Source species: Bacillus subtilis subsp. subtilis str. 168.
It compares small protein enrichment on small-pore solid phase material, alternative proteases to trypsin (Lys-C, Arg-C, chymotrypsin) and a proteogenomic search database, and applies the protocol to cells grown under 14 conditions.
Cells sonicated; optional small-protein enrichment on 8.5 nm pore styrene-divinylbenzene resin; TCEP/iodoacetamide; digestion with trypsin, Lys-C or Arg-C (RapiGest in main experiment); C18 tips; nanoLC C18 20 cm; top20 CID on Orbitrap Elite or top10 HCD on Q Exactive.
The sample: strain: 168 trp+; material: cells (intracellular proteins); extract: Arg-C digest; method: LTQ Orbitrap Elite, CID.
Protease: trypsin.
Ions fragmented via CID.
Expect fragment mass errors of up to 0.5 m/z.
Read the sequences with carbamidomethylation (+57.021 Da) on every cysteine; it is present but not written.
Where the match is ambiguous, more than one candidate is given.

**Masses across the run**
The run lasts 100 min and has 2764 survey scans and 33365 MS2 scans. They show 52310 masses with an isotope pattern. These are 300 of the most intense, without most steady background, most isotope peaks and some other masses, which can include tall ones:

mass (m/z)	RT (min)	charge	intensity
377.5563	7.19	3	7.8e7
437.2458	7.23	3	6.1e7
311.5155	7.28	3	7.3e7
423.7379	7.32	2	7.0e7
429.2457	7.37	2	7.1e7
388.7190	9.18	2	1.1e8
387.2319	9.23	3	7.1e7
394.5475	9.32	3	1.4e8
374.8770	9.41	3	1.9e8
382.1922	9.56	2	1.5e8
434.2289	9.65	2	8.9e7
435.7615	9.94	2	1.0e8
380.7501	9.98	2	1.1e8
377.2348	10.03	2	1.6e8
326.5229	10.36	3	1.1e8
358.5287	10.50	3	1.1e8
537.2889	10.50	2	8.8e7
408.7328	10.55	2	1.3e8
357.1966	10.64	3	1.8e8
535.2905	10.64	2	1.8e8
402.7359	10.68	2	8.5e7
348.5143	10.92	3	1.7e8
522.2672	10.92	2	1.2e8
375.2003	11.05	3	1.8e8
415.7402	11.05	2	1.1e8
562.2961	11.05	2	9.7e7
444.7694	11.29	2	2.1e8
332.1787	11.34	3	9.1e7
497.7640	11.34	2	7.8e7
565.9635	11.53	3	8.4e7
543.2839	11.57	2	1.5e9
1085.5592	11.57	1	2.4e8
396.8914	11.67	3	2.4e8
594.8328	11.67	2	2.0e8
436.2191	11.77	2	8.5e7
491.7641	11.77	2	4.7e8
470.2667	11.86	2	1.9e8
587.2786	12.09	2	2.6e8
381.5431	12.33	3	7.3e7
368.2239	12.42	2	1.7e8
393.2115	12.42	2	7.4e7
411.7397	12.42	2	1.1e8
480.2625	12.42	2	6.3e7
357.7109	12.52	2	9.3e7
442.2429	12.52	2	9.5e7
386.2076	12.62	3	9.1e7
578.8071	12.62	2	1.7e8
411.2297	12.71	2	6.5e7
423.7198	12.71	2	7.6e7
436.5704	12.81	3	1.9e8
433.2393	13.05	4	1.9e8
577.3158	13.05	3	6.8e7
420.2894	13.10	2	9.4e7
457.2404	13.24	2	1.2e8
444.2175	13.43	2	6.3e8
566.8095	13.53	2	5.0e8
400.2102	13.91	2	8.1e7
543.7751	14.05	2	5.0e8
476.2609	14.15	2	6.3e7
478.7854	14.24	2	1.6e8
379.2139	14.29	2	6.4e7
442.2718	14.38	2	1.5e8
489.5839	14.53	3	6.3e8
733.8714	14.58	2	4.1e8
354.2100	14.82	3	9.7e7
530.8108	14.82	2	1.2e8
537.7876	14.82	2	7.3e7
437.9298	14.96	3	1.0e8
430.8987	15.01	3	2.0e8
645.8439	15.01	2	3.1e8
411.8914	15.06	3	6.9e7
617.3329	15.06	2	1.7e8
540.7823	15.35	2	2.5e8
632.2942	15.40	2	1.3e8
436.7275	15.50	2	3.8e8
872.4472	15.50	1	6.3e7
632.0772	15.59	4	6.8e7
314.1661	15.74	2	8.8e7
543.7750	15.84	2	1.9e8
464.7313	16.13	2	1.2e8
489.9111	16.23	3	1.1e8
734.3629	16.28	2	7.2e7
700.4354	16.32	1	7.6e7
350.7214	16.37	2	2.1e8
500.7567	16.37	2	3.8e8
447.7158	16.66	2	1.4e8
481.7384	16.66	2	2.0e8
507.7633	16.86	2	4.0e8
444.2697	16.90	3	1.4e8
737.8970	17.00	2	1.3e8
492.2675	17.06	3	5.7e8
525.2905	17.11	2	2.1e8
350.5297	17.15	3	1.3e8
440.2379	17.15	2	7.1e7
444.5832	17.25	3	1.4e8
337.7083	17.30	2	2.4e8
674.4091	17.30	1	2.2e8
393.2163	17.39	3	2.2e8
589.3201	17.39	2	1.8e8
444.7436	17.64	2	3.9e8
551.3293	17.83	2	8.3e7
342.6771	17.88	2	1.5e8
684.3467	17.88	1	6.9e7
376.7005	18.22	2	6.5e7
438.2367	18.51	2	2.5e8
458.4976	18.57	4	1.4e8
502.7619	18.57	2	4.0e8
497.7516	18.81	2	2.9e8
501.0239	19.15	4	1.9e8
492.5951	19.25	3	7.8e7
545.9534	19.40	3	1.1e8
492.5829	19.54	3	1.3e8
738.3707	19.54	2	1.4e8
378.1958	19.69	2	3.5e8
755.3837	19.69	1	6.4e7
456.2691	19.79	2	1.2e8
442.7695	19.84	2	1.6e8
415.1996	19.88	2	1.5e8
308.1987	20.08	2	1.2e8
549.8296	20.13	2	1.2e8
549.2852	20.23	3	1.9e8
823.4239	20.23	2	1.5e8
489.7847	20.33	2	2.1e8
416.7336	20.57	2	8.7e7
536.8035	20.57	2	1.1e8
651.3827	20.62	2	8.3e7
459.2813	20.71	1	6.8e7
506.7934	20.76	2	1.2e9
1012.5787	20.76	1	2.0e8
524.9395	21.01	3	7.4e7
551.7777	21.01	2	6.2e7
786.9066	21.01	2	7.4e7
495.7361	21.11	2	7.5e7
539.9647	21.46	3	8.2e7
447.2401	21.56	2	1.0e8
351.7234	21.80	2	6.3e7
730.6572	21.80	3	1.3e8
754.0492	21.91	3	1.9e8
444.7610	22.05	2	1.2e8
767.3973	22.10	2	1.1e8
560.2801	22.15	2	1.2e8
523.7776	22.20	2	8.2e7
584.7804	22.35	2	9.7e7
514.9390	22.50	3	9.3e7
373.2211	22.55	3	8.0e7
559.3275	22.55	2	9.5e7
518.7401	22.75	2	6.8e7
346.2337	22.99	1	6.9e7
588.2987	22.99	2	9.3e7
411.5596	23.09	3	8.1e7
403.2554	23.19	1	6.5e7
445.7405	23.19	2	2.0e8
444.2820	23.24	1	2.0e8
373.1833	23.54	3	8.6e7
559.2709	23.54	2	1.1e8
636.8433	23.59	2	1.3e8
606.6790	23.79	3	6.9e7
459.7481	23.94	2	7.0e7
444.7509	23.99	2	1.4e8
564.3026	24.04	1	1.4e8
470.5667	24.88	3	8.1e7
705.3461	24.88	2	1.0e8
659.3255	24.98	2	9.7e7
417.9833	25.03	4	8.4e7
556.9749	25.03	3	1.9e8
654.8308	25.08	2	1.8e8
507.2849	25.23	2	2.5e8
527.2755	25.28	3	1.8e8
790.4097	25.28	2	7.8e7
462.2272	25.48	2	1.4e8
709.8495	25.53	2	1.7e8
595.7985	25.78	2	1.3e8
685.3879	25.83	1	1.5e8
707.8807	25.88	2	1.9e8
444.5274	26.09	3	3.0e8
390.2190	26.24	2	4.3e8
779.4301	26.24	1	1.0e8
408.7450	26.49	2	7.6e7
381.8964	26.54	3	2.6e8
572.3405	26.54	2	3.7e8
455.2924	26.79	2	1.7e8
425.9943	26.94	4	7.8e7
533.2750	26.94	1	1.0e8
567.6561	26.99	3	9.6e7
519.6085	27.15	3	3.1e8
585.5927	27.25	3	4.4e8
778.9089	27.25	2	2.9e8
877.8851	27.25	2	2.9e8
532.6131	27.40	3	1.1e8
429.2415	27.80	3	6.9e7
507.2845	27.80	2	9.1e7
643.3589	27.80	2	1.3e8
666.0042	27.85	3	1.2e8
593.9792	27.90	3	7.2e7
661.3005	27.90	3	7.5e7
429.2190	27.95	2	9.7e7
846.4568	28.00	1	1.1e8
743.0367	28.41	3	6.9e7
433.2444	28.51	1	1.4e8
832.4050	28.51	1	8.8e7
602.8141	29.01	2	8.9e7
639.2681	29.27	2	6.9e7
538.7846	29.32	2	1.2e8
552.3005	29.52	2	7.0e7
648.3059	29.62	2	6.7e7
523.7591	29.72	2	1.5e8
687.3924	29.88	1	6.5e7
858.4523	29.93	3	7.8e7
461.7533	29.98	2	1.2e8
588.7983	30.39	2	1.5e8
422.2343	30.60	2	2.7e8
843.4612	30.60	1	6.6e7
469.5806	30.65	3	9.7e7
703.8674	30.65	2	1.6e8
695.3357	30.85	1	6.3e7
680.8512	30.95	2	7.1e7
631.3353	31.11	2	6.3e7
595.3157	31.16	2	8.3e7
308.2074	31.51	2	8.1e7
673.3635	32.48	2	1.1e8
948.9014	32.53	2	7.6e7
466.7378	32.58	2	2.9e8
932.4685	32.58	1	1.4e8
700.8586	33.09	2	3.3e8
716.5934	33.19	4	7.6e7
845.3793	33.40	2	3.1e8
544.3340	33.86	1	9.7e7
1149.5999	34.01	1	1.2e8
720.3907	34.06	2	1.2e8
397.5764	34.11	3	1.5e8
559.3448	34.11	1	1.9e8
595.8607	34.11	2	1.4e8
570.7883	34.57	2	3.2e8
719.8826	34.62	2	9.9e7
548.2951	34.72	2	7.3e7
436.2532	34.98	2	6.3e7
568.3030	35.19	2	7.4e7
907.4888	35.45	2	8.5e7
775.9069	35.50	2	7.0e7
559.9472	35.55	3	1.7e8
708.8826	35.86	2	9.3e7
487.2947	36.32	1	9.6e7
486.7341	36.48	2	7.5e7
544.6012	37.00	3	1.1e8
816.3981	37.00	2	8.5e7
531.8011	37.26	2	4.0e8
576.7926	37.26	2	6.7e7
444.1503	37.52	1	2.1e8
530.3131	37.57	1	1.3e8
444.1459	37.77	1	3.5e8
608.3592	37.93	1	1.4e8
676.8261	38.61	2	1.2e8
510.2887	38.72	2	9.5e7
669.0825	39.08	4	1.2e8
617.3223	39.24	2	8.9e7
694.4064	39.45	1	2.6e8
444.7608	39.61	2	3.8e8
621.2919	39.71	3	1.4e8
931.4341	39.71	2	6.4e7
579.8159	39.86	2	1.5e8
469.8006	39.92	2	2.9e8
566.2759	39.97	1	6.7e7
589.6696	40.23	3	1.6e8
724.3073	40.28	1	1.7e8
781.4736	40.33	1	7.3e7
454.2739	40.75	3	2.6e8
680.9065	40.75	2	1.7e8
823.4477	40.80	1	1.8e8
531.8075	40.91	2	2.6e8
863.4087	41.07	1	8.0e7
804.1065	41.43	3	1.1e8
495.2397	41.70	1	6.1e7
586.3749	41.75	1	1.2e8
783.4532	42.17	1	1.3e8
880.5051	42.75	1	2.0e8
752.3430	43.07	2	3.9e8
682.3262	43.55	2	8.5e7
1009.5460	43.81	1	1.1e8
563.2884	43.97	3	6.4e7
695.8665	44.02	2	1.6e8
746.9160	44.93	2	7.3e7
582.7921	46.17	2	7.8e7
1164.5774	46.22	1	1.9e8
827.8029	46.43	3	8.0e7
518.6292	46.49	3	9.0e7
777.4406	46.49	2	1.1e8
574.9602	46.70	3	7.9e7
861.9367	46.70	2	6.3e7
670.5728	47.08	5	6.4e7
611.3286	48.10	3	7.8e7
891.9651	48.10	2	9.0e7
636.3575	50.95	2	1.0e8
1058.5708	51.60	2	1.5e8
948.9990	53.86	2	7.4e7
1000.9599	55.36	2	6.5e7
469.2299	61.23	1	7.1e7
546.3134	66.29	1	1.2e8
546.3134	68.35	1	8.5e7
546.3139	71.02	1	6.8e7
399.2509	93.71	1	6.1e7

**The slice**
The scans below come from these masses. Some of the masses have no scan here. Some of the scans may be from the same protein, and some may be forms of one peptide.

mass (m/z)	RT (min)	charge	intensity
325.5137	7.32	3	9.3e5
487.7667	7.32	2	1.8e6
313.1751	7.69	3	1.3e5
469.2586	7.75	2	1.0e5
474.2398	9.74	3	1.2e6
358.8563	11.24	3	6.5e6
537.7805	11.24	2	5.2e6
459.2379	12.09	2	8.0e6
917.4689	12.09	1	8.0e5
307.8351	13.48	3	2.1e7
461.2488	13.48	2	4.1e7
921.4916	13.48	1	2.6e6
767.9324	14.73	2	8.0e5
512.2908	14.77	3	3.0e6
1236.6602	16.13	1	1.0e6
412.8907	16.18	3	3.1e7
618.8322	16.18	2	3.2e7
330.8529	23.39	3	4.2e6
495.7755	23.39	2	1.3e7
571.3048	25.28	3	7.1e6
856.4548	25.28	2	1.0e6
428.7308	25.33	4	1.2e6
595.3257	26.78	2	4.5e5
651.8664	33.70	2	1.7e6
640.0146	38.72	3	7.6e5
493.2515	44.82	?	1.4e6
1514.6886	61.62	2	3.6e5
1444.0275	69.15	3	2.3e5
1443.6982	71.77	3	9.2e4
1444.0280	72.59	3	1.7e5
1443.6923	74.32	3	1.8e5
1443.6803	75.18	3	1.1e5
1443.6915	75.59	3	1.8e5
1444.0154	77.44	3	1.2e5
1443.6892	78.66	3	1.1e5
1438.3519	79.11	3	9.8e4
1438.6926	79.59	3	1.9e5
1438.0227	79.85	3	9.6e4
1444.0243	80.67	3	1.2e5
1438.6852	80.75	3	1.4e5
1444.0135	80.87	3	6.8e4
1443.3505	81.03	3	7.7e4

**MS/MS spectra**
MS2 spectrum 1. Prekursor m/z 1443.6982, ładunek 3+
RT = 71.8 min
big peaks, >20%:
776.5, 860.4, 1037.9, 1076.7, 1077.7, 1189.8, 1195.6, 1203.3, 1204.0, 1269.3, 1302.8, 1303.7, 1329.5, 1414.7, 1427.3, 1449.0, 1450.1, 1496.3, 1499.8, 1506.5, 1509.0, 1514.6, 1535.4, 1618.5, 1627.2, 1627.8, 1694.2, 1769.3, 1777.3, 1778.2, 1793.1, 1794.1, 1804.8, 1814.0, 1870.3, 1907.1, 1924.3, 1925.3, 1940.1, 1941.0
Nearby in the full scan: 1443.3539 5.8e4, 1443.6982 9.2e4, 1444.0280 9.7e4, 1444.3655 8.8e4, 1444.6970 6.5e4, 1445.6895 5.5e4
Marked peaks: 1793.1: b17+, 1778.2: b33++, 1870.3: b35++, 1076.7: y10+, 1627.2: b30++, 1189.8: y11+, 1302.8: y12+, 1449.0: y26++, 1195.6: y22++, 1794.1: b17+ isotope, 1303.7: y12+ isotope, 1941.0: b18+ isotope, 1514.6: b28++, 1940.1: b18+, 1077.7: y10+ isotope, 1269.3: y23++, 1618.5: b30-H2O++
Match: TTDVTGIIHLPEGVEMVM[Oxidation]PGDNTEMN[Deamidated]VELISTIAIEEGTR (50%); else TTDVTGIIHLPEGVEM[Oxidation]VMPGDNTEMN[Deamidated]VELISTIAIEEGTR (10%); else TTDVTGIIHLPEGVEMVMPGDN[Deamidated]TEM[Oxidation]NVELISTIAIEEGTR (10%); else TTDVTGIIHLPEGVEMVMPGDNTEM[Oxidation]NVELISTIAIEEGTR isolated at M+1 (10%)
From: Elongation factor Tu (tuf, P33166), if the peptide is right

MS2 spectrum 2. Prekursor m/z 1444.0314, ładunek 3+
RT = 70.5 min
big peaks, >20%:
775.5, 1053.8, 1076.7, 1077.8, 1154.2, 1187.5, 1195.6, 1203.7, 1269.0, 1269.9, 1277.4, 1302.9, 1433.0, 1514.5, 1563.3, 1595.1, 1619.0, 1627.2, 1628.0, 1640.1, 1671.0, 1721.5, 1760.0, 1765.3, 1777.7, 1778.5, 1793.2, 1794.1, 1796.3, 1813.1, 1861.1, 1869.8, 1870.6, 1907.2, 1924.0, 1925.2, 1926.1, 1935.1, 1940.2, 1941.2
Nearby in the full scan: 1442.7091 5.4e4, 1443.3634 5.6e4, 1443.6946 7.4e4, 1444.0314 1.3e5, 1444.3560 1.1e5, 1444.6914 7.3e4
Marked peaks: 1076.7: y10+, 1203.7: y22++, 1925.2: b18+ isotope, 1765.3: y32++, 1869.8: b35++, 1627.2: b30++, 1861.1: b35-H2O++, 775.5: y7+, 1924.0: b18+, 1777.7: b33++, 1077.8: y10+ isotope, 1721.5: b32++, 1640.1: y30++, 1514.5: b28++, 1302.9: y12+, 1671.0: b31++
Match: TTDVTGIIHLPEGVEMVMPGDN[Deamidated]TEM[Oxidation]NVELISTIAIEEGTR isolated at M+1 (45%); else TTDVTGIIHLPEGVEMVMPGDNTEM[Oxidation]N[Deamidated]VELISTIAIEEGTR isolated at M+1 (40%)
From: Elongation factor Tu (tuf, P33166), if the peptide is right

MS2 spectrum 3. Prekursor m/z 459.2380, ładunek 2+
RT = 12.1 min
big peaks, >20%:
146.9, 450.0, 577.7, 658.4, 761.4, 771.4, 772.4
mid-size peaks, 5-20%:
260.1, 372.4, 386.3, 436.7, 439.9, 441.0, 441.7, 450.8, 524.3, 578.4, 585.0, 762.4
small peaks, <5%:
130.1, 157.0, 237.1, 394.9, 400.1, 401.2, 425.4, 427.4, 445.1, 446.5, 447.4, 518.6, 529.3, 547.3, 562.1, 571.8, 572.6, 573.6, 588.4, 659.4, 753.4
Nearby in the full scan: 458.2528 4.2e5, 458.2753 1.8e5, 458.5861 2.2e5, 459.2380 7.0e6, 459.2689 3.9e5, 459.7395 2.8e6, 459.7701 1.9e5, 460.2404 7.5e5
Marked peaks: 771.4: b7+, 450.0: p-H2O++, 772.4: b7+ isotope, 761.4: y6+, 146.9: y1+, 658.4: b6+, 260.1: y2+, 762.4: y6+ isotope, 659.4: b6+ isotope, 400.1: b4+, 529.3: b5+, 157.0: b2+, 753.4: b7-H2O+, 130.1: y1-NH3+
Match: GVSREEIQ (98%)
From: Elongation factor Tu (tuf, P33166)

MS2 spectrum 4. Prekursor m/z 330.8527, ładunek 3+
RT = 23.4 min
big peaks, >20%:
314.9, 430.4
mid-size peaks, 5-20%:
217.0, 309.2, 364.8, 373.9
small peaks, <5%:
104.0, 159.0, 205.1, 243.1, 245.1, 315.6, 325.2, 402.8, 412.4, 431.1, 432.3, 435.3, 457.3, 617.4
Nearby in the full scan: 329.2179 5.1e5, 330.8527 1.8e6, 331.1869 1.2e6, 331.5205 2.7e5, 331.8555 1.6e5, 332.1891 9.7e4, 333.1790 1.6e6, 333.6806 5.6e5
Marked peaks: 430.4: b7++, 373.9: b6++, 309.2: b5++, 364.8: b6-H2O++
Match: EIVM[Oxidation]KELL (99%)
From: Competence protein ComFB (comFB, P39146)

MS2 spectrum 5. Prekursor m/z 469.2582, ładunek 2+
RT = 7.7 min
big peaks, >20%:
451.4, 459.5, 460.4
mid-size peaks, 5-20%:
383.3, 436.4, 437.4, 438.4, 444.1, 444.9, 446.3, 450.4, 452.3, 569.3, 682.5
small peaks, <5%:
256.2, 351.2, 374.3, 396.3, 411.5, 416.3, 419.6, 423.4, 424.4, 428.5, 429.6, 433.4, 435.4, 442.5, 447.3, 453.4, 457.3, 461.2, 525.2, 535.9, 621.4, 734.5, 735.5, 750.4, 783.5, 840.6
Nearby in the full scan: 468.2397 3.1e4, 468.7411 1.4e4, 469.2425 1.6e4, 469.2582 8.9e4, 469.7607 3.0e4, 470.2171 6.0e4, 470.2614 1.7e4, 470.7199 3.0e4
Marked peaks: 460.4: p-H2O++, 451.4: y4-NH3+, 383.3: y7-H2O++, 450.4: y4-H2O+, 569.3: y5+, 682.5: y6+, 840.6: y8+, 783.5: y7+, 351.2: b4-H2O+, 256.2: b3+
Match: PGTITPHSK (99%)
From: Elongation factor Tu (tuf, P33166)

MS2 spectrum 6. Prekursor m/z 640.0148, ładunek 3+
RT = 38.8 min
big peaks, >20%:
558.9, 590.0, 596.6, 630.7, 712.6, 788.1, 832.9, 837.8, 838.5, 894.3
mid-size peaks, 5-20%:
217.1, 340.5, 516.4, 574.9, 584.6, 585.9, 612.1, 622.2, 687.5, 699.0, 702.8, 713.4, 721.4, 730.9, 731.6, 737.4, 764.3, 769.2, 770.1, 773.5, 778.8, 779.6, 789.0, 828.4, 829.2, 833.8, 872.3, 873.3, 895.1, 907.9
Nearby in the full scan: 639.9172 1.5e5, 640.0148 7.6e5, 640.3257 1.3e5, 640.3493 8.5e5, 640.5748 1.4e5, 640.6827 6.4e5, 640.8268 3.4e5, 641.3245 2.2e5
Marked peaks: 837.8: y14++, 558.9: y9++ or y14+++, 788.1: y13++, 894.3: y15++, 596.6: y15+++, 773.5: y6+, 730.9: y12++, 217.1: a2+, 687.5: y11++, 516.4: y4+
Match: MLVNSKEIVMKELLDR (99%)
From: Competence protein ComFB (comFB, P39146)

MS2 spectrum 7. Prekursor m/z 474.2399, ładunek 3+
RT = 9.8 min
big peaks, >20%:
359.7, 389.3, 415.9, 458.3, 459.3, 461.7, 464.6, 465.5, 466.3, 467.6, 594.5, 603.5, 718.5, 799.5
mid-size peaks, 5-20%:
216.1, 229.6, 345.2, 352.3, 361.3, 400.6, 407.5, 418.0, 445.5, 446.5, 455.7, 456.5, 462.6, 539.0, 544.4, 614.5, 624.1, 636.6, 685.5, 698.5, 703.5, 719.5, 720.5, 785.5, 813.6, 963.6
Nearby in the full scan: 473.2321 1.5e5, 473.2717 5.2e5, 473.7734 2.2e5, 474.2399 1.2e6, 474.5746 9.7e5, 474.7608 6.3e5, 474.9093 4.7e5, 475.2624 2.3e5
Marked peaks: 458.3: y4+, 603.5: y10++, 594.5: y10-H2O++, 718.5: y6+, 359.7: y6++ or y9+++, 459.3: y4+ isotope, 539.0: y9++, 624.1: b11++, 445.5: y11+++, 216.1: b2+, 361.3: y3+, 703.5: b6+, 352.3: b6++, 963.6: b8+, 719.5: y6+ isotope, 345.2: b3+, 400.6: b7++
Match: SKETKEPYPADR (99%)
From: L-Lysine--8-amino-7-oxononanoate transaminase (bioK, P53555)

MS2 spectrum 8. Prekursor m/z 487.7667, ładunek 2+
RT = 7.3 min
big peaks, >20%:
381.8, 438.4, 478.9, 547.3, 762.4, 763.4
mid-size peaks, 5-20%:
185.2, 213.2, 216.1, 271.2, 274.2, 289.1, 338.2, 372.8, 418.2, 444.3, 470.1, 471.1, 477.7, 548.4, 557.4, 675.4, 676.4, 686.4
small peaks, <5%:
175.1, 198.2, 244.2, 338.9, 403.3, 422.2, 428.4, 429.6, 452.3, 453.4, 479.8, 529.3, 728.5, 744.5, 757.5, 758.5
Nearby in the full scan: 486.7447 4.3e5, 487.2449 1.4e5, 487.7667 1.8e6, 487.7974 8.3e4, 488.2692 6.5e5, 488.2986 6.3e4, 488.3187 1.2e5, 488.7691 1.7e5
Marked peaks: 381.8: y7++, 478.9: p-H2O++, 762.4: y7+, 547.3: y5+, 438.4: y8++, 763.4: y7+ isotope, 418.2: y4+, 675.4: y6+, 185.2: a2+, 548.4: y5+ isotope, 289.1: y3+, 338.2: y6++, 686.4: b6+, 213.2: b2+, 557.4: b5+, 274.2: y5++, 676.4: y6+ isotope, 271.2: y3-H2O+, 529.3: y5-H2O+, 175.1: y1+, 744.5: y7-H2O+, 428.4: b4+
Match: VLSKEEGGR (99%)
From: Elongation factor Tu (tuf, P33166)

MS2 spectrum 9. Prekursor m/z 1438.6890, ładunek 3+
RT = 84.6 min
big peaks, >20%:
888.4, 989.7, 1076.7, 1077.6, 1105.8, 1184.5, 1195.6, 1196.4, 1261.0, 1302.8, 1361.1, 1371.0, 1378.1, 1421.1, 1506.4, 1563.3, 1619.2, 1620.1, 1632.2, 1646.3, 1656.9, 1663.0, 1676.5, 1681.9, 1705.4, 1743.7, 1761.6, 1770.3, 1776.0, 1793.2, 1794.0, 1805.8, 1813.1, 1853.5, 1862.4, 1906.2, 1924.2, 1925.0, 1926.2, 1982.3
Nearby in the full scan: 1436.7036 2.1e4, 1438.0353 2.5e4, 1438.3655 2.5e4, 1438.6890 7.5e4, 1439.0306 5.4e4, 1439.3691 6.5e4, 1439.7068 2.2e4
Marked peaks: none made
Match: not identified

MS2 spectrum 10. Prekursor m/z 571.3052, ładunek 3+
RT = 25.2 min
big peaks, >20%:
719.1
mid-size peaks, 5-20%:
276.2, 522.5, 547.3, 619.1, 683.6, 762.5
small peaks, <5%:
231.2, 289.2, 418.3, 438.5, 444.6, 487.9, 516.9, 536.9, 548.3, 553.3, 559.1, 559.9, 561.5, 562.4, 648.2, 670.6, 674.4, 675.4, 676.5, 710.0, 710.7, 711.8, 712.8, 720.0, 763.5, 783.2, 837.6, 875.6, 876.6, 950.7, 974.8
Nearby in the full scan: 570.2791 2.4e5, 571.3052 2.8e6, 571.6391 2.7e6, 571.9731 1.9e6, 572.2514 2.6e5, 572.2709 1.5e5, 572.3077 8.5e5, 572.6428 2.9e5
Compared with scan 8, this peptide measures about 737.37 Da heavier. The peaks in common include scan 8's y4+, y5+, y6+, y7+ and y8++.
Marked peaks: 719.1: y13++, 522.5: y14+++, 683.6: y12++, 762.5: y7+, 619.1: y11++, 547.3: y5+, 276.2: b2+, 875.6: y8+, 438.5: y8++, 783.2: y14++, 675.4: y6+, 837.6: b7+, 418.3: y4+, 710.0: y13-H2O++, 763.5: y7+ isotope, 876.6: y8+ isotope, 676.5: y6+ isotope, 548.3: y5+ isotope
Match: FKAEVYVLSKEEGGR (99%)
From: Elongation factor Tu (tuf, P33166)

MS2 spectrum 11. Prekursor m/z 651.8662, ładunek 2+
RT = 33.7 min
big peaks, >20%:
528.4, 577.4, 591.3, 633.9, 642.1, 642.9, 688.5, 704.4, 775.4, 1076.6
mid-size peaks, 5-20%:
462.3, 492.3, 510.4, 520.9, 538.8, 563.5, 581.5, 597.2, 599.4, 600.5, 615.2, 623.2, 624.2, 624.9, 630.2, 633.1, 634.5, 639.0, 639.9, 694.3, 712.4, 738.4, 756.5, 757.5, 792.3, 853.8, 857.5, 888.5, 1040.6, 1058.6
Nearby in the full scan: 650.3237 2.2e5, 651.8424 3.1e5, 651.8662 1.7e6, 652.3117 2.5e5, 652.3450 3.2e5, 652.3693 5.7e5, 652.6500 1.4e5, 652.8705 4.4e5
Marked peaks: 775.4: y7+, 1076.6: y10+, 704.4: y6+, 591.3: y5+, 528.4: b5+, 510.4: b5-H2O+, 599.4: b6+, 888.5: y8+, 712.4: b7+, 462.3: y4+, 1058.6: y10-H2O+, 538.8: y10++, 581.5: b6-H2O+, 600.5: b6+ isotope
Match: LISTIAIEEGTR (99%)
From: Elongation factor Tu (tuf, P33166)

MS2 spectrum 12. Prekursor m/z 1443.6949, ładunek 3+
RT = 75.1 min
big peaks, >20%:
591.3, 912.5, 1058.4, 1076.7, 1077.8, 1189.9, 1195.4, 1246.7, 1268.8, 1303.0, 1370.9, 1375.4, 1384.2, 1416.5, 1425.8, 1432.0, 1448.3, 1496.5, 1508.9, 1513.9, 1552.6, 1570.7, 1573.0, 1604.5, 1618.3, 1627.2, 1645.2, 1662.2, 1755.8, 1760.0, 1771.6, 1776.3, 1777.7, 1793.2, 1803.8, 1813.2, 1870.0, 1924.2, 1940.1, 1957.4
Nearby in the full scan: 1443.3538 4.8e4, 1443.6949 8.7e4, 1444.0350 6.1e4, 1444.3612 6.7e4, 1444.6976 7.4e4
Marked peaks: 1870.0: b35++, 1076.7: y10+, 1793.2: b17+, 1940.1: b18+, 1268.8: b24-H2O++ or y23++, 1570.7: b29++, 1662.2: b31-H2O++, 1189.9: y11+, 1432.0: y13+, 1776.3: y16+, 1303.0: y12+, 1645.2: y15+, 1077.8: y10+ isotope, 1375.4: y25-H2O++, 1384.2: y25++, 1957.4: y36++
Match: TTDVTGIIHLPEGVEMVM[Oxidation]PGDN[Deamidated]TEMNVELISTIAIEEGTR (50%); else TTDVTGIIHLPEGVEMVM[Oxidation]PGDNTEMN[Deamidated]VELISTIAIEEGTR (15%); else TTDVTGIIHLPEGVEM[Oxidation]VMPGDN[Deamidated]TEMNVELISTIAIEEGTR (10%)
From: Elongation factor Tu (tuf, P33166), if the peptide is right

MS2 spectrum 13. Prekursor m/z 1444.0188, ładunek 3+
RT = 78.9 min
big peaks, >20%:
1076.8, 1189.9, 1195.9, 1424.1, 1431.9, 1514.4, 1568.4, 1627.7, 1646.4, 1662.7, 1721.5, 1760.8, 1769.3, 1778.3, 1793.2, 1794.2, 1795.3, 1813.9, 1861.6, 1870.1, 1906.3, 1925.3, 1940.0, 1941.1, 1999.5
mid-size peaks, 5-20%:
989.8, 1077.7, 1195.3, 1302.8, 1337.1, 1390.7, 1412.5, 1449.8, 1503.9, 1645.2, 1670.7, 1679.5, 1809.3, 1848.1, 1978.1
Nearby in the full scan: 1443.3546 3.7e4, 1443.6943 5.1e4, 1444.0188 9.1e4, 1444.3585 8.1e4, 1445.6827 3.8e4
Marked peaks: 1627.7: b30++, 1870.1: b35++, 1813.9: b34++, 1076.8: y10+, 1778.3: b33++, 1195.9: y22++, 1940.0: b18+, 1189.9: y11+, 1514.4: b28++, 1721.5: b32++, 1431.9: y13+, 1769.3: b33-H2O++, 1670.7: b31++, 1645.2: y15+, 1077.7: y10+ isotope, 1302.8: y12+, 1449.8: b27++, 989.8: y9+
Match: TTDVTGIIHLPEGVEM[Oxidation]VMPGDN[Deamidated]TEMNVELISTIAIEEGTR isolated at M+1 (30%); else TTDVTGIIHLPEGVEM[Oxidation]VMPGDN[Deamidated]TEMN[Deamidated]VELISTIAIEEGTR (25%); else TTDVTGIIHLPEGVEMVM[Oxidation]PGDN[Deamidated]TEMN[Deamidated]VELISTIAIEEGTR (20%)
From: Elongation factor Tu (tuf, P33166), if the peptide is right

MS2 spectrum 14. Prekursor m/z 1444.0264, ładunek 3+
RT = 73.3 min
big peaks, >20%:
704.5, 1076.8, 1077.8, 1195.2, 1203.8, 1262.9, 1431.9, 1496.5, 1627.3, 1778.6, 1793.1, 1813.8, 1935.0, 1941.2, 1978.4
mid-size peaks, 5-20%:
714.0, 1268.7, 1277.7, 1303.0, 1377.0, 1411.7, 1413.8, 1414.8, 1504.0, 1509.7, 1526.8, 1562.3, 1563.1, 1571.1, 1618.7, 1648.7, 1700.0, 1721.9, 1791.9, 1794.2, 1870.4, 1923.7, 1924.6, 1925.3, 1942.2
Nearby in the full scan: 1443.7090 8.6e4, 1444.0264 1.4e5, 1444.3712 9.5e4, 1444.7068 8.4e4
Marked peaks: 1627.3: b30++, 1076.8: y10+, 1778.6: b33++, 1077.8: y10+ isotope, 1793.1: y16+ or b17+, 1195.2: y22-H2O++, 1431.9: y13+, 1935.0: b36++, 704.5: y6+, 1870.4: b35++, 1377.0: y38+++, 1303.0: y12+, 1414.8: y13-NH3+, 1562.3: b29-H2O++, 1721.9: b32++, 1277.7: b12+
Match: TTDVTGIIHLPEGVEMVMPGDN[Deamidated]TEM[Oxidation]N[Deamidated]VELISTIAIEEGTR (30%); else TTDVTGIIHLPEGVEMVMPGDN[Deamidated]TEM[Oxidation]NVELISTIAIEEGTR isolated at M+1 (15%); else TTDVTGIIHLPEGVEMVM[Oxidation]PGDN[Deamidated]TEMN[Deamidated]VELISTIAIEEGTR (5%)
From: Elongation factor Tu (tuf, P33166), if the peptide is right

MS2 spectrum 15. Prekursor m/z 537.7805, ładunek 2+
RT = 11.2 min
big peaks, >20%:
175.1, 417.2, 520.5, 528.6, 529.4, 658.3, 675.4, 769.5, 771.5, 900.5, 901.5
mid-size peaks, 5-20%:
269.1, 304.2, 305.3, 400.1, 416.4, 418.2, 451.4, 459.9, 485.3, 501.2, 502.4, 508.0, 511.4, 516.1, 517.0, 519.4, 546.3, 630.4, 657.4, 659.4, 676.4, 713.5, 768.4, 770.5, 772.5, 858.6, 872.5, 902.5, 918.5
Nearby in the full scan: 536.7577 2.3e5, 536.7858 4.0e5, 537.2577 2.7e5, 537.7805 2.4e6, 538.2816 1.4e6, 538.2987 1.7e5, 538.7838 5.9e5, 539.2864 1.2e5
Relative to scan 3, the neutral mass is about 157.08 Da heavier. Shared peaks include that scan's b6+ and b7+. Shifted by that mass: scan 3's y1+ to 304.2 (y2+ here), y2+ to 417.2 (y3+ here), y6+ to 918.5 (y7+ here).
Marked peaks: 528.6: p-H2O++, 900.5: b8+, 658.3: b6+, 901.5: b8+ isotope, 417.2: y3+, 175.1: y1+, 771.5: b7+, 675.4: y5+, 304.2: y2+, 659.4: b6+ isotope, 918.5: y7+, 546.3: y4+, 772.5: b7+ isotope, 416.4: y6++, 657.4: y5-H2O+, 676.4: y5+ isotope, 630.4: a6+, 872.5: a8+, 459.9: y7++, 418.2: y3+ isotope
Match: GVSREEIQ[Deamidated]R (99%)
From: Elongation factor Tu (tuf, P33166)

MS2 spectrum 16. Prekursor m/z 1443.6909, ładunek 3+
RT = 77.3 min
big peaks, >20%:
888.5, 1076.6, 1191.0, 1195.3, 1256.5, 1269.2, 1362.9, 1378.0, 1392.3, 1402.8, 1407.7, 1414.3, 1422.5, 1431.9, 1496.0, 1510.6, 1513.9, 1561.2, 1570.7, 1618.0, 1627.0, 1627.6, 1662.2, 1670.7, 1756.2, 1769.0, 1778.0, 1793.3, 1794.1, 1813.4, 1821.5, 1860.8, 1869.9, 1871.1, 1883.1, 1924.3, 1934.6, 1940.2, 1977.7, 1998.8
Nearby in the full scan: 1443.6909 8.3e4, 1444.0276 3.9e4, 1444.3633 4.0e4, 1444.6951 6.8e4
Marked peaks: 1778.0: b33++, 1076.6: y10+, 1627.6: b30++, 1869.9: b35++, 1934.6: b36++, 1940.2: b18+, 1269.2: y23++, 1431.9: y13+, 888.5: y8+, 1813.4: b34++, 1821.5: y33++
Match: TTDVTGIIHLPEGVEMVM[Oxidation]PGDN[Deamidated]TEMNVELISTIAIEEGTR (35%); else TTDVTGIIHLPEGVEMVM[Oxidation]PGDNTEMN[Deamidated]VELISTIAIEEGTR (25%); else TTDVTGIIHLPEGVEM[Oxidation]VMPGDN[Deamidated]TEMNVELISTIAIEEGTR (10%); else TTDVTGIIHLPEGVEMVMPGDN[Deamidated]TEM[Oxidation]NVELISTIAIEEGTR (10%)
From: Elongation factor Tu (tuf, P33166), if the peptide is right

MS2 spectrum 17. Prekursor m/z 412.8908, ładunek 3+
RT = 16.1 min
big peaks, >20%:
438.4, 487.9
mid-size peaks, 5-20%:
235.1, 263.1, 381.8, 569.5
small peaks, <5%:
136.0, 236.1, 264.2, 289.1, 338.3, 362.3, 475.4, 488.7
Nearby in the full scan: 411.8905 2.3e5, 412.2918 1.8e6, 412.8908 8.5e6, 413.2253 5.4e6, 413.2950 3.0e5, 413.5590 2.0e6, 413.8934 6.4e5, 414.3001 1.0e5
Compared with scan 10, the neutral mass is about 475.24 Da lighter. Recurring here: that scan's y8++. Moved by the same mass, divided by the ion's charge: that scan's b7+ to 362.3 (b3+ here), y11++ to 381.8 (y7++ here).
Marked peaks: 487.9: y9++, 438.4: y8++, 263.1: b2+, 235.1: a2+, 569.5: y10++, 381.8: y7++, 362.3: b3+, 136.0: immonium Y
Match: VYVLSKEEGGR (99%)
From: Elongation factor Tu (tuf, P33166)

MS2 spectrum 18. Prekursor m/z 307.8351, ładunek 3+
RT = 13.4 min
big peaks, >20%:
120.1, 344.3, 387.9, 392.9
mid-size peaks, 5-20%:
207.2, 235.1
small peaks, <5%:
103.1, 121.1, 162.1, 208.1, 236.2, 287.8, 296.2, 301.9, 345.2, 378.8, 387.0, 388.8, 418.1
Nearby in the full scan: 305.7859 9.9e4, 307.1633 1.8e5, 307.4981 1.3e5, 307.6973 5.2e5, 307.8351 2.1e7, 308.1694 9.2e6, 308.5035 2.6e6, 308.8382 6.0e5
Marked peaks: 387.9: y7++, 344.3: y6++, 120.1: immonium F, 235.1: b2+, 207.2: a2+, 287.8: y5++, 378.8: y7-H2O++, 301.9: p-H2O+++
Match: FSIREGGR (90%)
From: Elongation factor Tu (tuf, P33166)

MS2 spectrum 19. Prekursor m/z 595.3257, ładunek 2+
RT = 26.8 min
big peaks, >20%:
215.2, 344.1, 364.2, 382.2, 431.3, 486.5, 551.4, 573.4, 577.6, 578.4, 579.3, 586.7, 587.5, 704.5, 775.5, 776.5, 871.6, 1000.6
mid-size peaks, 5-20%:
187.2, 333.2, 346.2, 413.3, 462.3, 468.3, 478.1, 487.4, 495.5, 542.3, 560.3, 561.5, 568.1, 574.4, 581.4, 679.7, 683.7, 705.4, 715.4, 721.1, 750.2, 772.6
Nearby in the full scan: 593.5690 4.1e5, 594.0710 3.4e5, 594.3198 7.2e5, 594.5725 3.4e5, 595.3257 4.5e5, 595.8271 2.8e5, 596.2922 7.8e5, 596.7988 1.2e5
Relative to scan 11, the neutral mass is about 113.08 Da lighter. Shared peaks include that scan's y4+, y6+ and y7+. Moved by the same mass: that scan's b6+ to 486.5 (b5+ here).
Marked peaks: 586.7: p-H2O++, 486.5: b5+, 775.5: y7+, 704.5: y6+, 776.5: y7+ isotope, 573.4: y5-H2O+, 871.6: y8-NH3+, 462.3: y4+, 705.4: y6+ isotope, 487.4: b5+ isotope, 495.5: y9++, 581.4: b6-H2O+, 333.2: y3+, 468.3: b5-H2O+, 574.4: y5-H2O+ isotope
Match: ISTIAIEEGTR (99%)
From: Elongation factor Tu (tuf, P33166)

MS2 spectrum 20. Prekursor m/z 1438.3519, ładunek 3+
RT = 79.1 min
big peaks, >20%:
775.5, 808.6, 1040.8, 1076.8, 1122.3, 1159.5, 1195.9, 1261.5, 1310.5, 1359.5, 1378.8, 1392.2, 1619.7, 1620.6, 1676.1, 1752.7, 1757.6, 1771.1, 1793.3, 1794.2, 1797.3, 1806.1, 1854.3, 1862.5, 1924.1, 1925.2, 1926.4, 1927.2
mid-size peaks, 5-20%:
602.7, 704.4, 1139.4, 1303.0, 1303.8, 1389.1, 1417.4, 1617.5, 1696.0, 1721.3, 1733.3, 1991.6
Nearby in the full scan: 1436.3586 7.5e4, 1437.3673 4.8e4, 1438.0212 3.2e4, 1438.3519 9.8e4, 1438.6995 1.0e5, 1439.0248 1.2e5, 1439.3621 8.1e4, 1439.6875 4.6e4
Marked peaks: 1619.7: b30++, 1925.2: b18+ isotope, 1924.1: b18+, 1195.9: y22++, 1076.8: y10+, 775.5: y7+, 1261.5: y23++, 1310.5: y24++, 1793.3: b17+, 1392.2: b26++, 1676.1: b16-H2O+, 1303.0: y12+, 704.4: y6+
Match: TTDVTGIIHLPEGVEMVMPGDNTEMN[Deamidated]VELISTIAIEEGTR (30%); else TTDVTGIIHLPEGVEMVMPGDN[Deamidated]TEMNVELISTIAIEEGTR (25%)
From: Elongation factor Tu (tuf, P33166), if the peptide is right

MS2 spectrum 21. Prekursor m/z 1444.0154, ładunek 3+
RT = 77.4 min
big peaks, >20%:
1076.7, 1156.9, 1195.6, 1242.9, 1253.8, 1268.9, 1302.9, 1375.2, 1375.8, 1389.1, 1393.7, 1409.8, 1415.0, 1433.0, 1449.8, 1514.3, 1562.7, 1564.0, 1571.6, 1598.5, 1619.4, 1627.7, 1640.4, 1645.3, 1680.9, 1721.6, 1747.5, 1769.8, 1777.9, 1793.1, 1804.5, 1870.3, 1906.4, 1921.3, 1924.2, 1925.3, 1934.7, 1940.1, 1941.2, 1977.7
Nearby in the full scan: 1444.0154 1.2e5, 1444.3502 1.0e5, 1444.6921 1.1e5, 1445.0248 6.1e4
Marked peaks: 1870.3: b35++, 1627.7: b30++, 1449.8: b27++, 1940.1: b18+, 1195.6: y22++, 1076.7: y10+, 1793.1: b17+, 1941.2: b18+ isotope, 1777.9: b33++, 1302.9: y12+, 1721.6: b32++, 1906.4: y35++, 1514.3: b28++, 1804.5: b34-H2O++, 1934.7: b36++, 1268.9: b24-H2O++ or y23++, 1375.2: y25-H2O++
Match: TTDVTGIIHLPEGVEMVM[Oxidation]PGDN[Deamidated]TEMNVELISTIAIEEGTR isolated at M+1 (70%); else TTDVTGIIHLPEGVEMVM[Oxidation]PGDNTEMN[Deamidated]VELISTIAIEEGTR isolated at M+1 (10%)
From: Elongation factor Tu (tuf, P33166), if the peptide is right

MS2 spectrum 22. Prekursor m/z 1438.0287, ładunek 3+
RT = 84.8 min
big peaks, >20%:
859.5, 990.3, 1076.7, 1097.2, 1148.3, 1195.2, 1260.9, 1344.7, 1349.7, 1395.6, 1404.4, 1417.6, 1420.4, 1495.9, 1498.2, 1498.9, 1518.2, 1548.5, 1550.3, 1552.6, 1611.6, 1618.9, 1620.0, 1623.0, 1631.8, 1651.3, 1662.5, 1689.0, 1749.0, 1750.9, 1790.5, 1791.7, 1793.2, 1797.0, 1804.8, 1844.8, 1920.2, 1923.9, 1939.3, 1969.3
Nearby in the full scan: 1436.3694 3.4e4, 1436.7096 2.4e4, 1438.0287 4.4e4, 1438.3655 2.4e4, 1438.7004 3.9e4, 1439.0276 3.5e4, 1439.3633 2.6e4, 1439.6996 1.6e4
Marked peaks: 1618.9: b30++, 1195.2: y22++, 1923.9: b18+, 1662.5: b31++, 1404.4: y39+++, 1260.9: y23++, 1804.8: b34++, 1097.2: b21++, 1518.2: y28++, 1076.7: y10+
Match: TTDVTGIIHLPEGVEMVMPGDNTEMNVELISTIAIEEGTR (60%)
From: Elongation factor Tu (tuf, P33166), if the peptide is right

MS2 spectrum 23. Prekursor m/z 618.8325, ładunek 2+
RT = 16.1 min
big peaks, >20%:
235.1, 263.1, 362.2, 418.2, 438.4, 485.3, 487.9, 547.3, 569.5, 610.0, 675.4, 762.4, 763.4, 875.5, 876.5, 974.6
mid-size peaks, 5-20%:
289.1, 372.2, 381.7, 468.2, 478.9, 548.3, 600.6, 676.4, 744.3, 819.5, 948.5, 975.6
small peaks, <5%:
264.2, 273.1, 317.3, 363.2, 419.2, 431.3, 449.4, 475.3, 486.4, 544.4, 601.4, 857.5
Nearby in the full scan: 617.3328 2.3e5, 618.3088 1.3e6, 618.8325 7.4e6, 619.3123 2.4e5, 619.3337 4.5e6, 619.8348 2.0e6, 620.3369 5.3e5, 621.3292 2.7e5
The same neutral mass as scan 17, in a different charge state and at about the same time. The peaks in common include scan 17's b2+, b3+, y7++, y8++, y9++ and y10++.
Marked peaks: 762.4: y7+, 487.9: y9++, 875.5: y8+, 569.5: y10++, 263.1: b2+, 547.3: y5+, 974.6: y9+, 675.4: y6+, 763.4: y7+ isotope, 362.2: b3+, 876.5: y8+ isotope, 235.1: a2+, 610.0: p-H2O++, 418.2: y4+, 438.4: y8++, 381.7: y7++, 289.1: y3+, 975.6: y9+ isotope, 948.5: b8+, 676.4: y6+ isotope, 819.5: b7+, 548.3: y5+ isotope, 478.9: y9-H2O++, 744.3: y7-H2O+, 419.2: y4+ isotope, 475.3: b4+, 857.5: y8-H2O+, 363.2: b3+ isotope, 544.4: b5-H2O+
Match: VYVLSKEEGGR (99%)
From: Elongation factor Tu (tuf, P33166)

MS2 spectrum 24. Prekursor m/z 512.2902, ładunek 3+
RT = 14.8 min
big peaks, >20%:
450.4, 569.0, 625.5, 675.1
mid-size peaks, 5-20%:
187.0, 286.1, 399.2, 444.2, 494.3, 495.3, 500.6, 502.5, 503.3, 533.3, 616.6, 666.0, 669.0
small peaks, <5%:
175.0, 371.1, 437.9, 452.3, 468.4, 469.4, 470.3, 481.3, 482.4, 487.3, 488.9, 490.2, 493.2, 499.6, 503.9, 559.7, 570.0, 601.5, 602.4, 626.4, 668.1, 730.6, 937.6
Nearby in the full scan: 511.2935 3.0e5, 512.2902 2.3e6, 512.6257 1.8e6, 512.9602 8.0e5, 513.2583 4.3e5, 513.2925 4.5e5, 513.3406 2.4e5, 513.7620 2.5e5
Marked peaks: 625.5: y12++, 675.1: y13++, 569.0: y11++, 450.4: y13+++, 286.1: b3+, 187.0: b2+, 533.3: y10++, 399.2: b4+, 468.4: y4+, 470.3: b5+, 371.1: y3+, 937.6: y9+
Match: GQ[Deamidated]VLAKPGTITPHSK (95%)
From: Elongation factor Tu (tuf, P33166)

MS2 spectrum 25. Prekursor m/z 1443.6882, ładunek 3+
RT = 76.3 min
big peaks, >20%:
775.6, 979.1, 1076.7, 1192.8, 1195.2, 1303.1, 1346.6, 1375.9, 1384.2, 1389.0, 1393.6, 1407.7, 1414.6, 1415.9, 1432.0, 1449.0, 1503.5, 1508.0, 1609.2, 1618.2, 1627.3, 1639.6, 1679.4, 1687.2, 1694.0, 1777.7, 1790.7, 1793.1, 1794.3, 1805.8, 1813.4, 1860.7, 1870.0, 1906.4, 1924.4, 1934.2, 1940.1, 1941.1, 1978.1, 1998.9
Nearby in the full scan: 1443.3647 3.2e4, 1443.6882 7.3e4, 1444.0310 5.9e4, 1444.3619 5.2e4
Marked peaks: 1870.0: b35++, 1627.3: b30++, 1940.1: b18+, 1793.1: b17+, 775.6: y7+, 1449.0: y26++, 1384.2: y25++, 1813.4: b34++, 1906.4: y35++, 1076.7: y10+, 1941.1: b18+ isotope, 1794.3: b17+ isotope, 1998.9: b37++, 1303.1: y12+, 1415.9: b14-H2O+, 1694.0: b16+, 1432.0: y13+
Match: TTDVTGIIHLPEGVEMVM[Oxidation]PGDN[Deamidated]TEMNVELISTIAIEEGTR (55%); else TTDVTGIIHLPEGVEMVM[Oxidation]PGDNTEMN[Deamidated]VELISTIAIEEGTR (15%); else TTDVTGIIHLPEGVEMVMPGDNTEM[Oxidation]N[Deamidated]VELISTIAIEEGTR (5%); else TTDVTGIIHLPEGVEM[Oxidation]VMPGDNTEMN[Deamidated]VELISTIAIEEGTR (5%)
From: Elongation factor Tu (tuf, P33166), if the peptide is right

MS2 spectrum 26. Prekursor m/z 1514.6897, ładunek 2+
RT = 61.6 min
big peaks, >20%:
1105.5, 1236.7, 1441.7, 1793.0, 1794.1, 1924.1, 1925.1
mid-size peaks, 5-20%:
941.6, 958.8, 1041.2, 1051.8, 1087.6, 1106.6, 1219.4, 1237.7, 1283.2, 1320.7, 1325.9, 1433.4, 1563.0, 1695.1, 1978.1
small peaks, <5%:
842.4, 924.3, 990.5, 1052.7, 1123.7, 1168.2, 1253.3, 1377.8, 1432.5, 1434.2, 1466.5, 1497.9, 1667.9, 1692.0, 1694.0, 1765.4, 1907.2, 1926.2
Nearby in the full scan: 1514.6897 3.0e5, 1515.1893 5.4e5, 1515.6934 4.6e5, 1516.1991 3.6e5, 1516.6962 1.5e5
Marked peaks: 1924.1: b18+, 1793.0: b17+, 1925.1: b18+ isotope, 1105.5: y10+, 1794.1: b17+ isotope, 1236.7: y11+, 1106.6: y10+ isotope, 1051.8: b10+, 1695.1: y15+, 1237.7: y11+ isotope, 1978.1: y18+, 1087.6: y10-H2O+, 1563.0: b15+, 1052.7: b10+ isotope, 1694.0: b16+, 990.5: y9-H2O+
Match: TTDVTGIIHLPEGVEMVMPGDNTEMNVE (90%)
From: Elongation factor Tu (tuf, P33166)

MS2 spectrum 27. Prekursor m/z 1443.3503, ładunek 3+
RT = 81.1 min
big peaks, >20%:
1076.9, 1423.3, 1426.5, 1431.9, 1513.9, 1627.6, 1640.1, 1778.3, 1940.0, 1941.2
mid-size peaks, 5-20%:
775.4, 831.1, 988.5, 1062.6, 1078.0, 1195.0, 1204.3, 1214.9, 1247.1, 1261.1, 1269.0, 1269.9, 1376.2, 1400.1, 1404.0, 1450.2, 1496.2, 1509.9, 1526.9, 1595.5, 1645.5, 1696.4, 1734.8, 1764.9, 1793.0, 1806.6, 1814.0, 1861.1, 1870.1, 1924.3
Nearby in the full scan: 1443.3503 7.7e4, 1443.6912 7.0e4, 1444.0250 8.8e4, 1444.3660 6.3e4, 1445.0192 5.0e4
Marked peaks: 1431.9: y13+, 1076.9: y10+, 1940.0: b18+, 1513.9: b28++ or y14-NH3+, 775.4: y7+, 1078.0: y10+ isotope, 1376.2: y38+++, 1400.1: b26++, 1269.0: y23++, 1793.0: b17+, 1195.0: y22++
Match: TTDVTGIIHLPEGVEMVM[Oxidation]PGDNTEMNVELISTIAIEEGTR (35%); else TTDVTGIIHLPEGVEM[Oxidation]VMPGDNTEMNVELISTIAIEEGTR (20%); else TTDVTGIIHLPEGVEMVMPGDNTEM[Oxidation]NVELISTIAIEEGTR (5%)
From: Elongation factor Tu (tuf, P33166), if the peptide is right

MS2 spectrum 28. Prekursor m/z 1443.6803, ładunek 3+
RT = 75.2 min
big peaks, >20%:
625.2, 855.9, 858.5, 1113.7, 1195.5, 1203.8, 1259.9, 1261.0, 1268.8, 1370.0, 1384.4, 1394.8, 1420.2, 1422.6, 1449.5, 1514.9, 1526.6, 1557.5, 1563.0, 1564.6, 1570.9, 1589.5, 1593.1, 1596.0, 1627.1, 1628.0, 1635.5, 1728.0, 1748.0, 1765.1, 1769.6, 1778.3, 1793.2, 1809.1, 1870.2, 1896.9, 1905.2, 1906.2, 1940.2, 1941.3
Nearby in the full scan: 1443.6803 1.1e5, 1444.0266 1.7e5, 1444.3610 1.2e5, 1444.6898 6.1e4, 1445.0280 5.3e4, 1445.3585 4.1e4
Marked peaks: 1778.3: b33++, 1195.5: y22++, 1765.1: y32++, 1941.3: b18+ isotope, 1940.2: b18+, 1870.2: b35++, 1259.9: b12-H2O+, 1905.2: y17+, 1384.4: y25++, 1563.0: b15+, 1570.9: b29++, 1526.6: y28++, 1261.0: b12-H2O+ isotope, 855.9: b16++, 1809.1: b17+, 1268.8: b24-H2O++
Match: TTDVTGIIHLPEGVEM[Oxidation]VMPGDN[Deamidated]TEMNVELISTIAIEEGTR (40%); else TTDVTGIIHLPEGVEM[Oxidation]VMPGDNTEMN[Deamidated]VELISTIAIEEGTR (20%); else TTDVTGIIHLPEGVEMVM[Oxidation]PGDN[Deamidated]TEMNVELISTIAIEEGTR (15%); else TTDVTGIIHLPEGVEMVMPGDN[Deamidated]TEM[Oxidation]NVELISTIAIEEGTR (5%)
From: Elongation factor Tu (tuf, P33166), if the peptide is right

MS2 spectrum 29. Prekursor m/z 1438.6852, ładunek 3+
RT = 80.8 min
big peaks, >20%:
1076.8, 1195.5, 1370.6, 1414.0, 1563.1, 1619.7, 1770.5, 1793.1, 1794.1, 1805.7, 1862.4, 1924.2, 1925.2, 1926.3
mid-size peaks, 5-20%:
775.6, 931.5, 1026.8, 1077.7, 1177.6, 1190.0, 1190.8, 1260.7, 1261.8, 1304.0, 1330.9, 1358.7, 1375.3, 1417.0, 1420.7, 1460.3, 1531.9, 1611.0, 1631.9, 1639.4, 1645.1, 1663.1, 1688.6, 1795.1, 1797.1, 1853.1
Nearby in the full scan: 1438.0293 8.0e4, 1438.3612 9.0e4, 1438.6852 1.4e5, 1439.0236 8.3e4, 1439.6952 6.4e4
Marked peaks: none made
Match: unassigned

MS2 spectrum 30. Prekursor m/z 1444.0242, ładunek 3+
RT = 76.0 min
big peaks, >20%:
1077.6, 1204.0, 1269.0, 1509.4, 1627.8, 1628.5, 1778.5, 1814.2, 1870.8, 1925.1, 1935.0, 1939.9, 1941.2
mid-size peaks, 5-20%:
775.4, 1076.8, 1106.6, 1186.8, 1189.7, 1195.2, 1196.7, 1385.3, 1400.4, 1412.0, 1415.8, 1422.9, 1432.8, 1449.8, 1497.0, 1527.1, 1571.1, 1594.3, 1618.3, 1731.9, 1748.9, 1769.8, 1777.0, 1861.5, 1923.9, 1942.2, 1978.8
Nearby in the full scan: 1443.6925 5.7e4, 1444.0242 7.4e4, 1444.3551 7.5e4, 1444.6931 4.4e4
Marked peaks: 1627.8: b30++, 1870.8: b35++, 1778.5: b33++, 1814.2: b34++, 1204.0: y22++, 1935.0: b36++, 775.4: y7+, 1076.8: y10+, 1861.5: b35-H2O++, 1571.1: b29++, 1195.2: y22-H2O++, 1189.7: y11+, 1415.8: b14-H2O+, 1923.9: b18+, 1769.8: b33-NH3++ or b33-H2O++, 1527.1: y28++
Match: TTDVTGIIHLPEGVEMVMPGDN[Deamidated]TEM[Oxidation]N[Deamidated]VELISTIAIEEGTR (50%); else TTDVTGIIHLPEGVEM[Oxidation]VMPGDN[Deamidated]TEMN[Deamidated]VELISTIAIEEGTR (15%); else TTDVTGIIHLPEGVEMVM[Oxidation]PGDN[Deamidated]TEMN[Deamidated]VELISTIAIEEGTR (10%)
From: Elongation factor Tu (tuf, P33166), if the peptide is right

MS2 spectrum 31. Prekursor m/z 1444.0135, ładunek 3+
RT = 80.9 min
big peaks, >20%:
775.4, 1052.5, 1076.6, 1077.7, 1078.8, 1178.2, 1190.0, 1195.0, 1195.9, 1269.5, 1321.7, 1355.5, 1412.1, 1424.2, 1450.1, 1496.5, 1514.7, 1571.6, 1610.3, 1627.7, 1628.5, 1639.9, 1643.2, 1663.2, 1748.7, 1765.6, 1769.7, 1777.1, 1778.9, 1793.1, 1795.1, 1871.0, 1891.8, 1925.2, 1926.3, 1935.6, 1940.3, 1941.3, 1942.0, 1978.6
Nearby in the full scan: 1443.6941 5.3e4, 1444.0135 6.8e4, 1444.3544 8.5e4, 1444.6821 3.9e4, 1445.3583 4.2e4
Marked peaks: 1627.7: b30++, 1076.6: y10+, 1195.9: y22++, 1571.6: b29++, 1077.7: y10+ isotope, 1940.3: b18+, 1793.1: b17+, 775.4: y7+, 1514.7: b28++, 1765.6: y32++, 1269.5: y23++, 1450.1: b27++, 1777.1: y16+
Match: TTDVTGIIHLPEGVEMVM[Oxidation]PGDN[Deamidated]TEMN[Deamidated]VELISTIAIEEGTR (70%); else TTDVTGIIHLPEGVEM[Oxidation]VMPGDN[Deamidated]TEMN[Deamidated]VELISTIAIEEGTR (5%)
From: Elongation factor Tu (tuf, P33166), if the peptide is right

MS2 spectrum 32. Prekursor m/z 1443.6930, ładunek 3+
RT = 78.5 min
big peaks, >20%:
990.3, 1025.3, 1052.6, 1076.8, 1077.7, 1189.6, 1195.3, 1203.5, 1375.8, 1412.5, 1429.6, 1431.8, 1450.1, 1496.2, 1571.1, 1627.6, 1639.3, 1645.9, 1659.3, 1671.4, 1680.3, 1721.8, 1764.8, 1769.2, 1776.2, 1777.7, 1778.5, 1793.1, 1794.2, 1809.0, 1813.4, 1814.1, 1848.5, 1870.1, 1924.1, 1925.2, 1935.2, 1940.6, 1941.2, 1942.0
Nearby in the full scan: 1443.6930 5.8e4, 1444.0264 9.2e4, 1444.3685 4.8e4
Marked peaks: 1627.6: b30++, 1203.5: y22++, 1870.1: b35++, 1076.8: y10+, 1721.8: b32++, 1924.1: b18+, 1450.1: b27++, 1764.8: y32++, 1813.4: b34++, 1645.9: y15+, 1189.6: y11+, 1793.1: y16+ or b17+, 1571.1: b29++, 1431.8: y13+, 1077.7: y10+ isotope
Match: TTDVTGIIHLPEGVEMVMPGDNTEM[Oxidation]N[Deamidated]VELISTIAIEEGTR (50%); else TTDVTGIIHLPEGVEMVMPGDN[Deamidated]TEM[Oxidation]NVELISTIAIEEGTR (10%); else TTDVTGIIHLPEGVEM[Oxidation]VMPGDNTEMN[Deamidated]VELISTIAIEEGTR (10%); else TTDVTGIIHLPEGVEMVM[Oxidation]PGDNTEMN[Deamidated]VELISTIAIEEGTR (10%)
From: Elongation factor Tu (tuf, P33166), if the peptide is right

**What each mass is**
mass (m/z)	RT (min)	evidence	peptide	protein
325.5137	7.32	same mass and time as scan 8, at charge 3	VLSKEEGGR	tuf
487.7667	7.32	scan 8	VLSKEEGGR	tuf
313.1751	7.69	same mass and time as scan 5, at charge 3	PGTITPHSK	tuf
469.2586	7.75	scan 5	PGTITPHSK	tuf
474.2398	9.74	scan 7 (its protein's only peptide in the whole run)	SKETKEPYPADR	bioK (rests on one peptide)
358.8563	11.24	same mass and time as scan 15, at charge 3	GVSREEIQ[Deamidated]R	tuf
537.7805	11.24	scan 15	GVSREEIQ[Deamidated]R	tuf
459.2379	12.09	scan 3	GVSREEIQ	tuf
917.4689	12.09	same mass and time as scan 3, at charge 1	GVSREEIQ	tuf
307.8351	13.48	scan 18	FSIREGGR	tuf
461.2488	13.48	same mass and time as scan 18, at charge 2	FSIREGGR	tuf
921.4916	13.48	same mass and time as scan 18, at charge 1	FSIREGGR	tuf
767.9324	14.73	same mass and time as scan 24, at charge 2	GQ[Deamidated]VLAKPGTITPHSK	tuf
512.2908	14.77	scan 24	GQ[Deamidated]VLAKPGTITPHSK	tuf
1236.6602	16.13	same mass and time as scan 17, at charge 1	VYVLSKEEGGR	tuf
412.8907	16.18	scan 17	VYVLSKEEGGR	tuf
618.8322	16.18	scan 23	VYVLSKEEGGR	tuf
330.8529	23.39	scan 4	EIVM[Oxidation]KELL	comFB
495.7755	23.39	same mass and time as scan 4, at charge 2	EIVM[Oxidation]KELL	comFB
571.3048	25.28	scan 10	FKAEVYVLSKEEGGR	tuf
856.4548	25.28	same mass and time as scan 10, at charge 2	FKAEVYVLSKEEGGR	tuf
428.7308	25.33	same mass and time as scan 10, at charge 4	FKAEVYVLSKEEGGR	tuf
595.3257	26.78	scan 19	ISTIAIEEGTR	tuf
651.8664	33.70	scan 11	LISTIAIEEGTR	tuf
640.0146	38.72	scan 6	MLVNSKEIVMKELLDR	comFB
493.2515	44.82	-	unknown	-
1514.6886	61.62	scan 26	TTDVTGIIHLPEGVEMVMPGDNTEMNVE	tuf
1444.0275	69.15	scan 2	TTDVTGIIHLPEGVEMVMPGDN[Deamidated]TEM[Oxidation]NVELISTIAIEEGTR isolated at M+1 (only a guess)	tuf, if the peptide is right
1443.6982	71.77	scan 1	TTDVTGIIHLPEGVEMVM[Oxidation]PGDNTEMN[Deamidated]VELISTIAIEEGTR (uncertain)	tuf, if the peptide is right
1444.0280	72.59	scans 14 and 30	TTDVTGIIHLPEGVEMVMPGDN[Deamidated]TEM[Oxidation]N[Deamidated]VELISTIAIEEGTR (uncertain)	tuf, if the peptide is right
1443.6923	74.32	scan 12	TTDVTGIIHLPEGVEMVM[Oxidation]PGDN[Deamidated]TEMNVELISTIAIEEGTR (uncertain)	tuf, if the peptide is right
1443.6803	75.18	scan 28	TTDVTGIIHLPEGVEM[Oxidation]VMPGDN[Deamidated]TEMNVELISTIAIEEGTR (only a guess)	tuf, if the peptide is right
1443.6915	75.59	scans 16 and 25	TTDVTGIIHLPEGVEMVM[Oxidation]PGDN[Deamidated]TEMNVELISTIAIEEGTR (uncertain)	tuf, if the peptide is right
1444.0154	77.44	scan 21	TTDVTGIIHLPEGVEMVM[Oxidation]PGDN[Deamidated]TEMNVELISTIAIEEGTR isolated at M+1 (uncertain)	tuf, if the peptide is right
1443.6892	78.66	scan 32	TTDVTGIIHLPEGVEMVMPGDNTEM[Oxidation]N[Deamidated]VELISTIAIEEGTR (only a guess)	tuf, if the peptide is right
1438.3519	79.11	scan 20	TTDVTGIIHLPEGVEMVMPGDNTEMN[Deamidated]VELISTIAIEEGTR (only a guess)	tuf, if the peptide is right
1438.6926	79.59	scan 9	unknown	-
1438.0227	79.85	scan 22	TTDVTGIIHLPEGVEMVMPGDNTEMNVELISTIAIEEGTR (uncertain)	tuf, if the peptide is right
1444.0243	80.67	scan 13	TTDVTGIIHLPEGVEM[Oxidation]VMPGDN[Deamidated]TEMNVELISTIAIEEGTR isolated at M+1 (only a guess)	tuf, if the peptide is right
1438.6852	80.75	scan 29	unknown	-
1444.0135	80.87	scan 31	TTDVTGIIHLPEGVEMVM[Oxidation]PGDN[Deamidated]TEMN[Deamidated]VELISTIAIEEGTR (uncertain)	tuf, if the peptide is right
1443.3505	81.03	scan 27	TTDVTGIIHLPEGVEMVM[Oxidation]PGDNTEMNVELISTIAIEEGTR (only a guess)	tuf, if the peptide is right

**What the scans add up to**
- Scans 3, 5, 8, 10, 11, 15, 17, 18, 19, 23, 24 and 26: 11 peptides of Elongation factor Tu (tuf, P33166). These scans cover residues 283-321 and 337-384 of its 396 residues. Scans 1, 2, 12, 13, 14, 16, 20, 21, 22, 25, 27, 28, 30, 31 and 32 may belong here too.
- Scans 4 and 6: 2 peptides of Competence protein ComFB (comFB, P39146). These scans cover residues 1-16 of its 98 residues.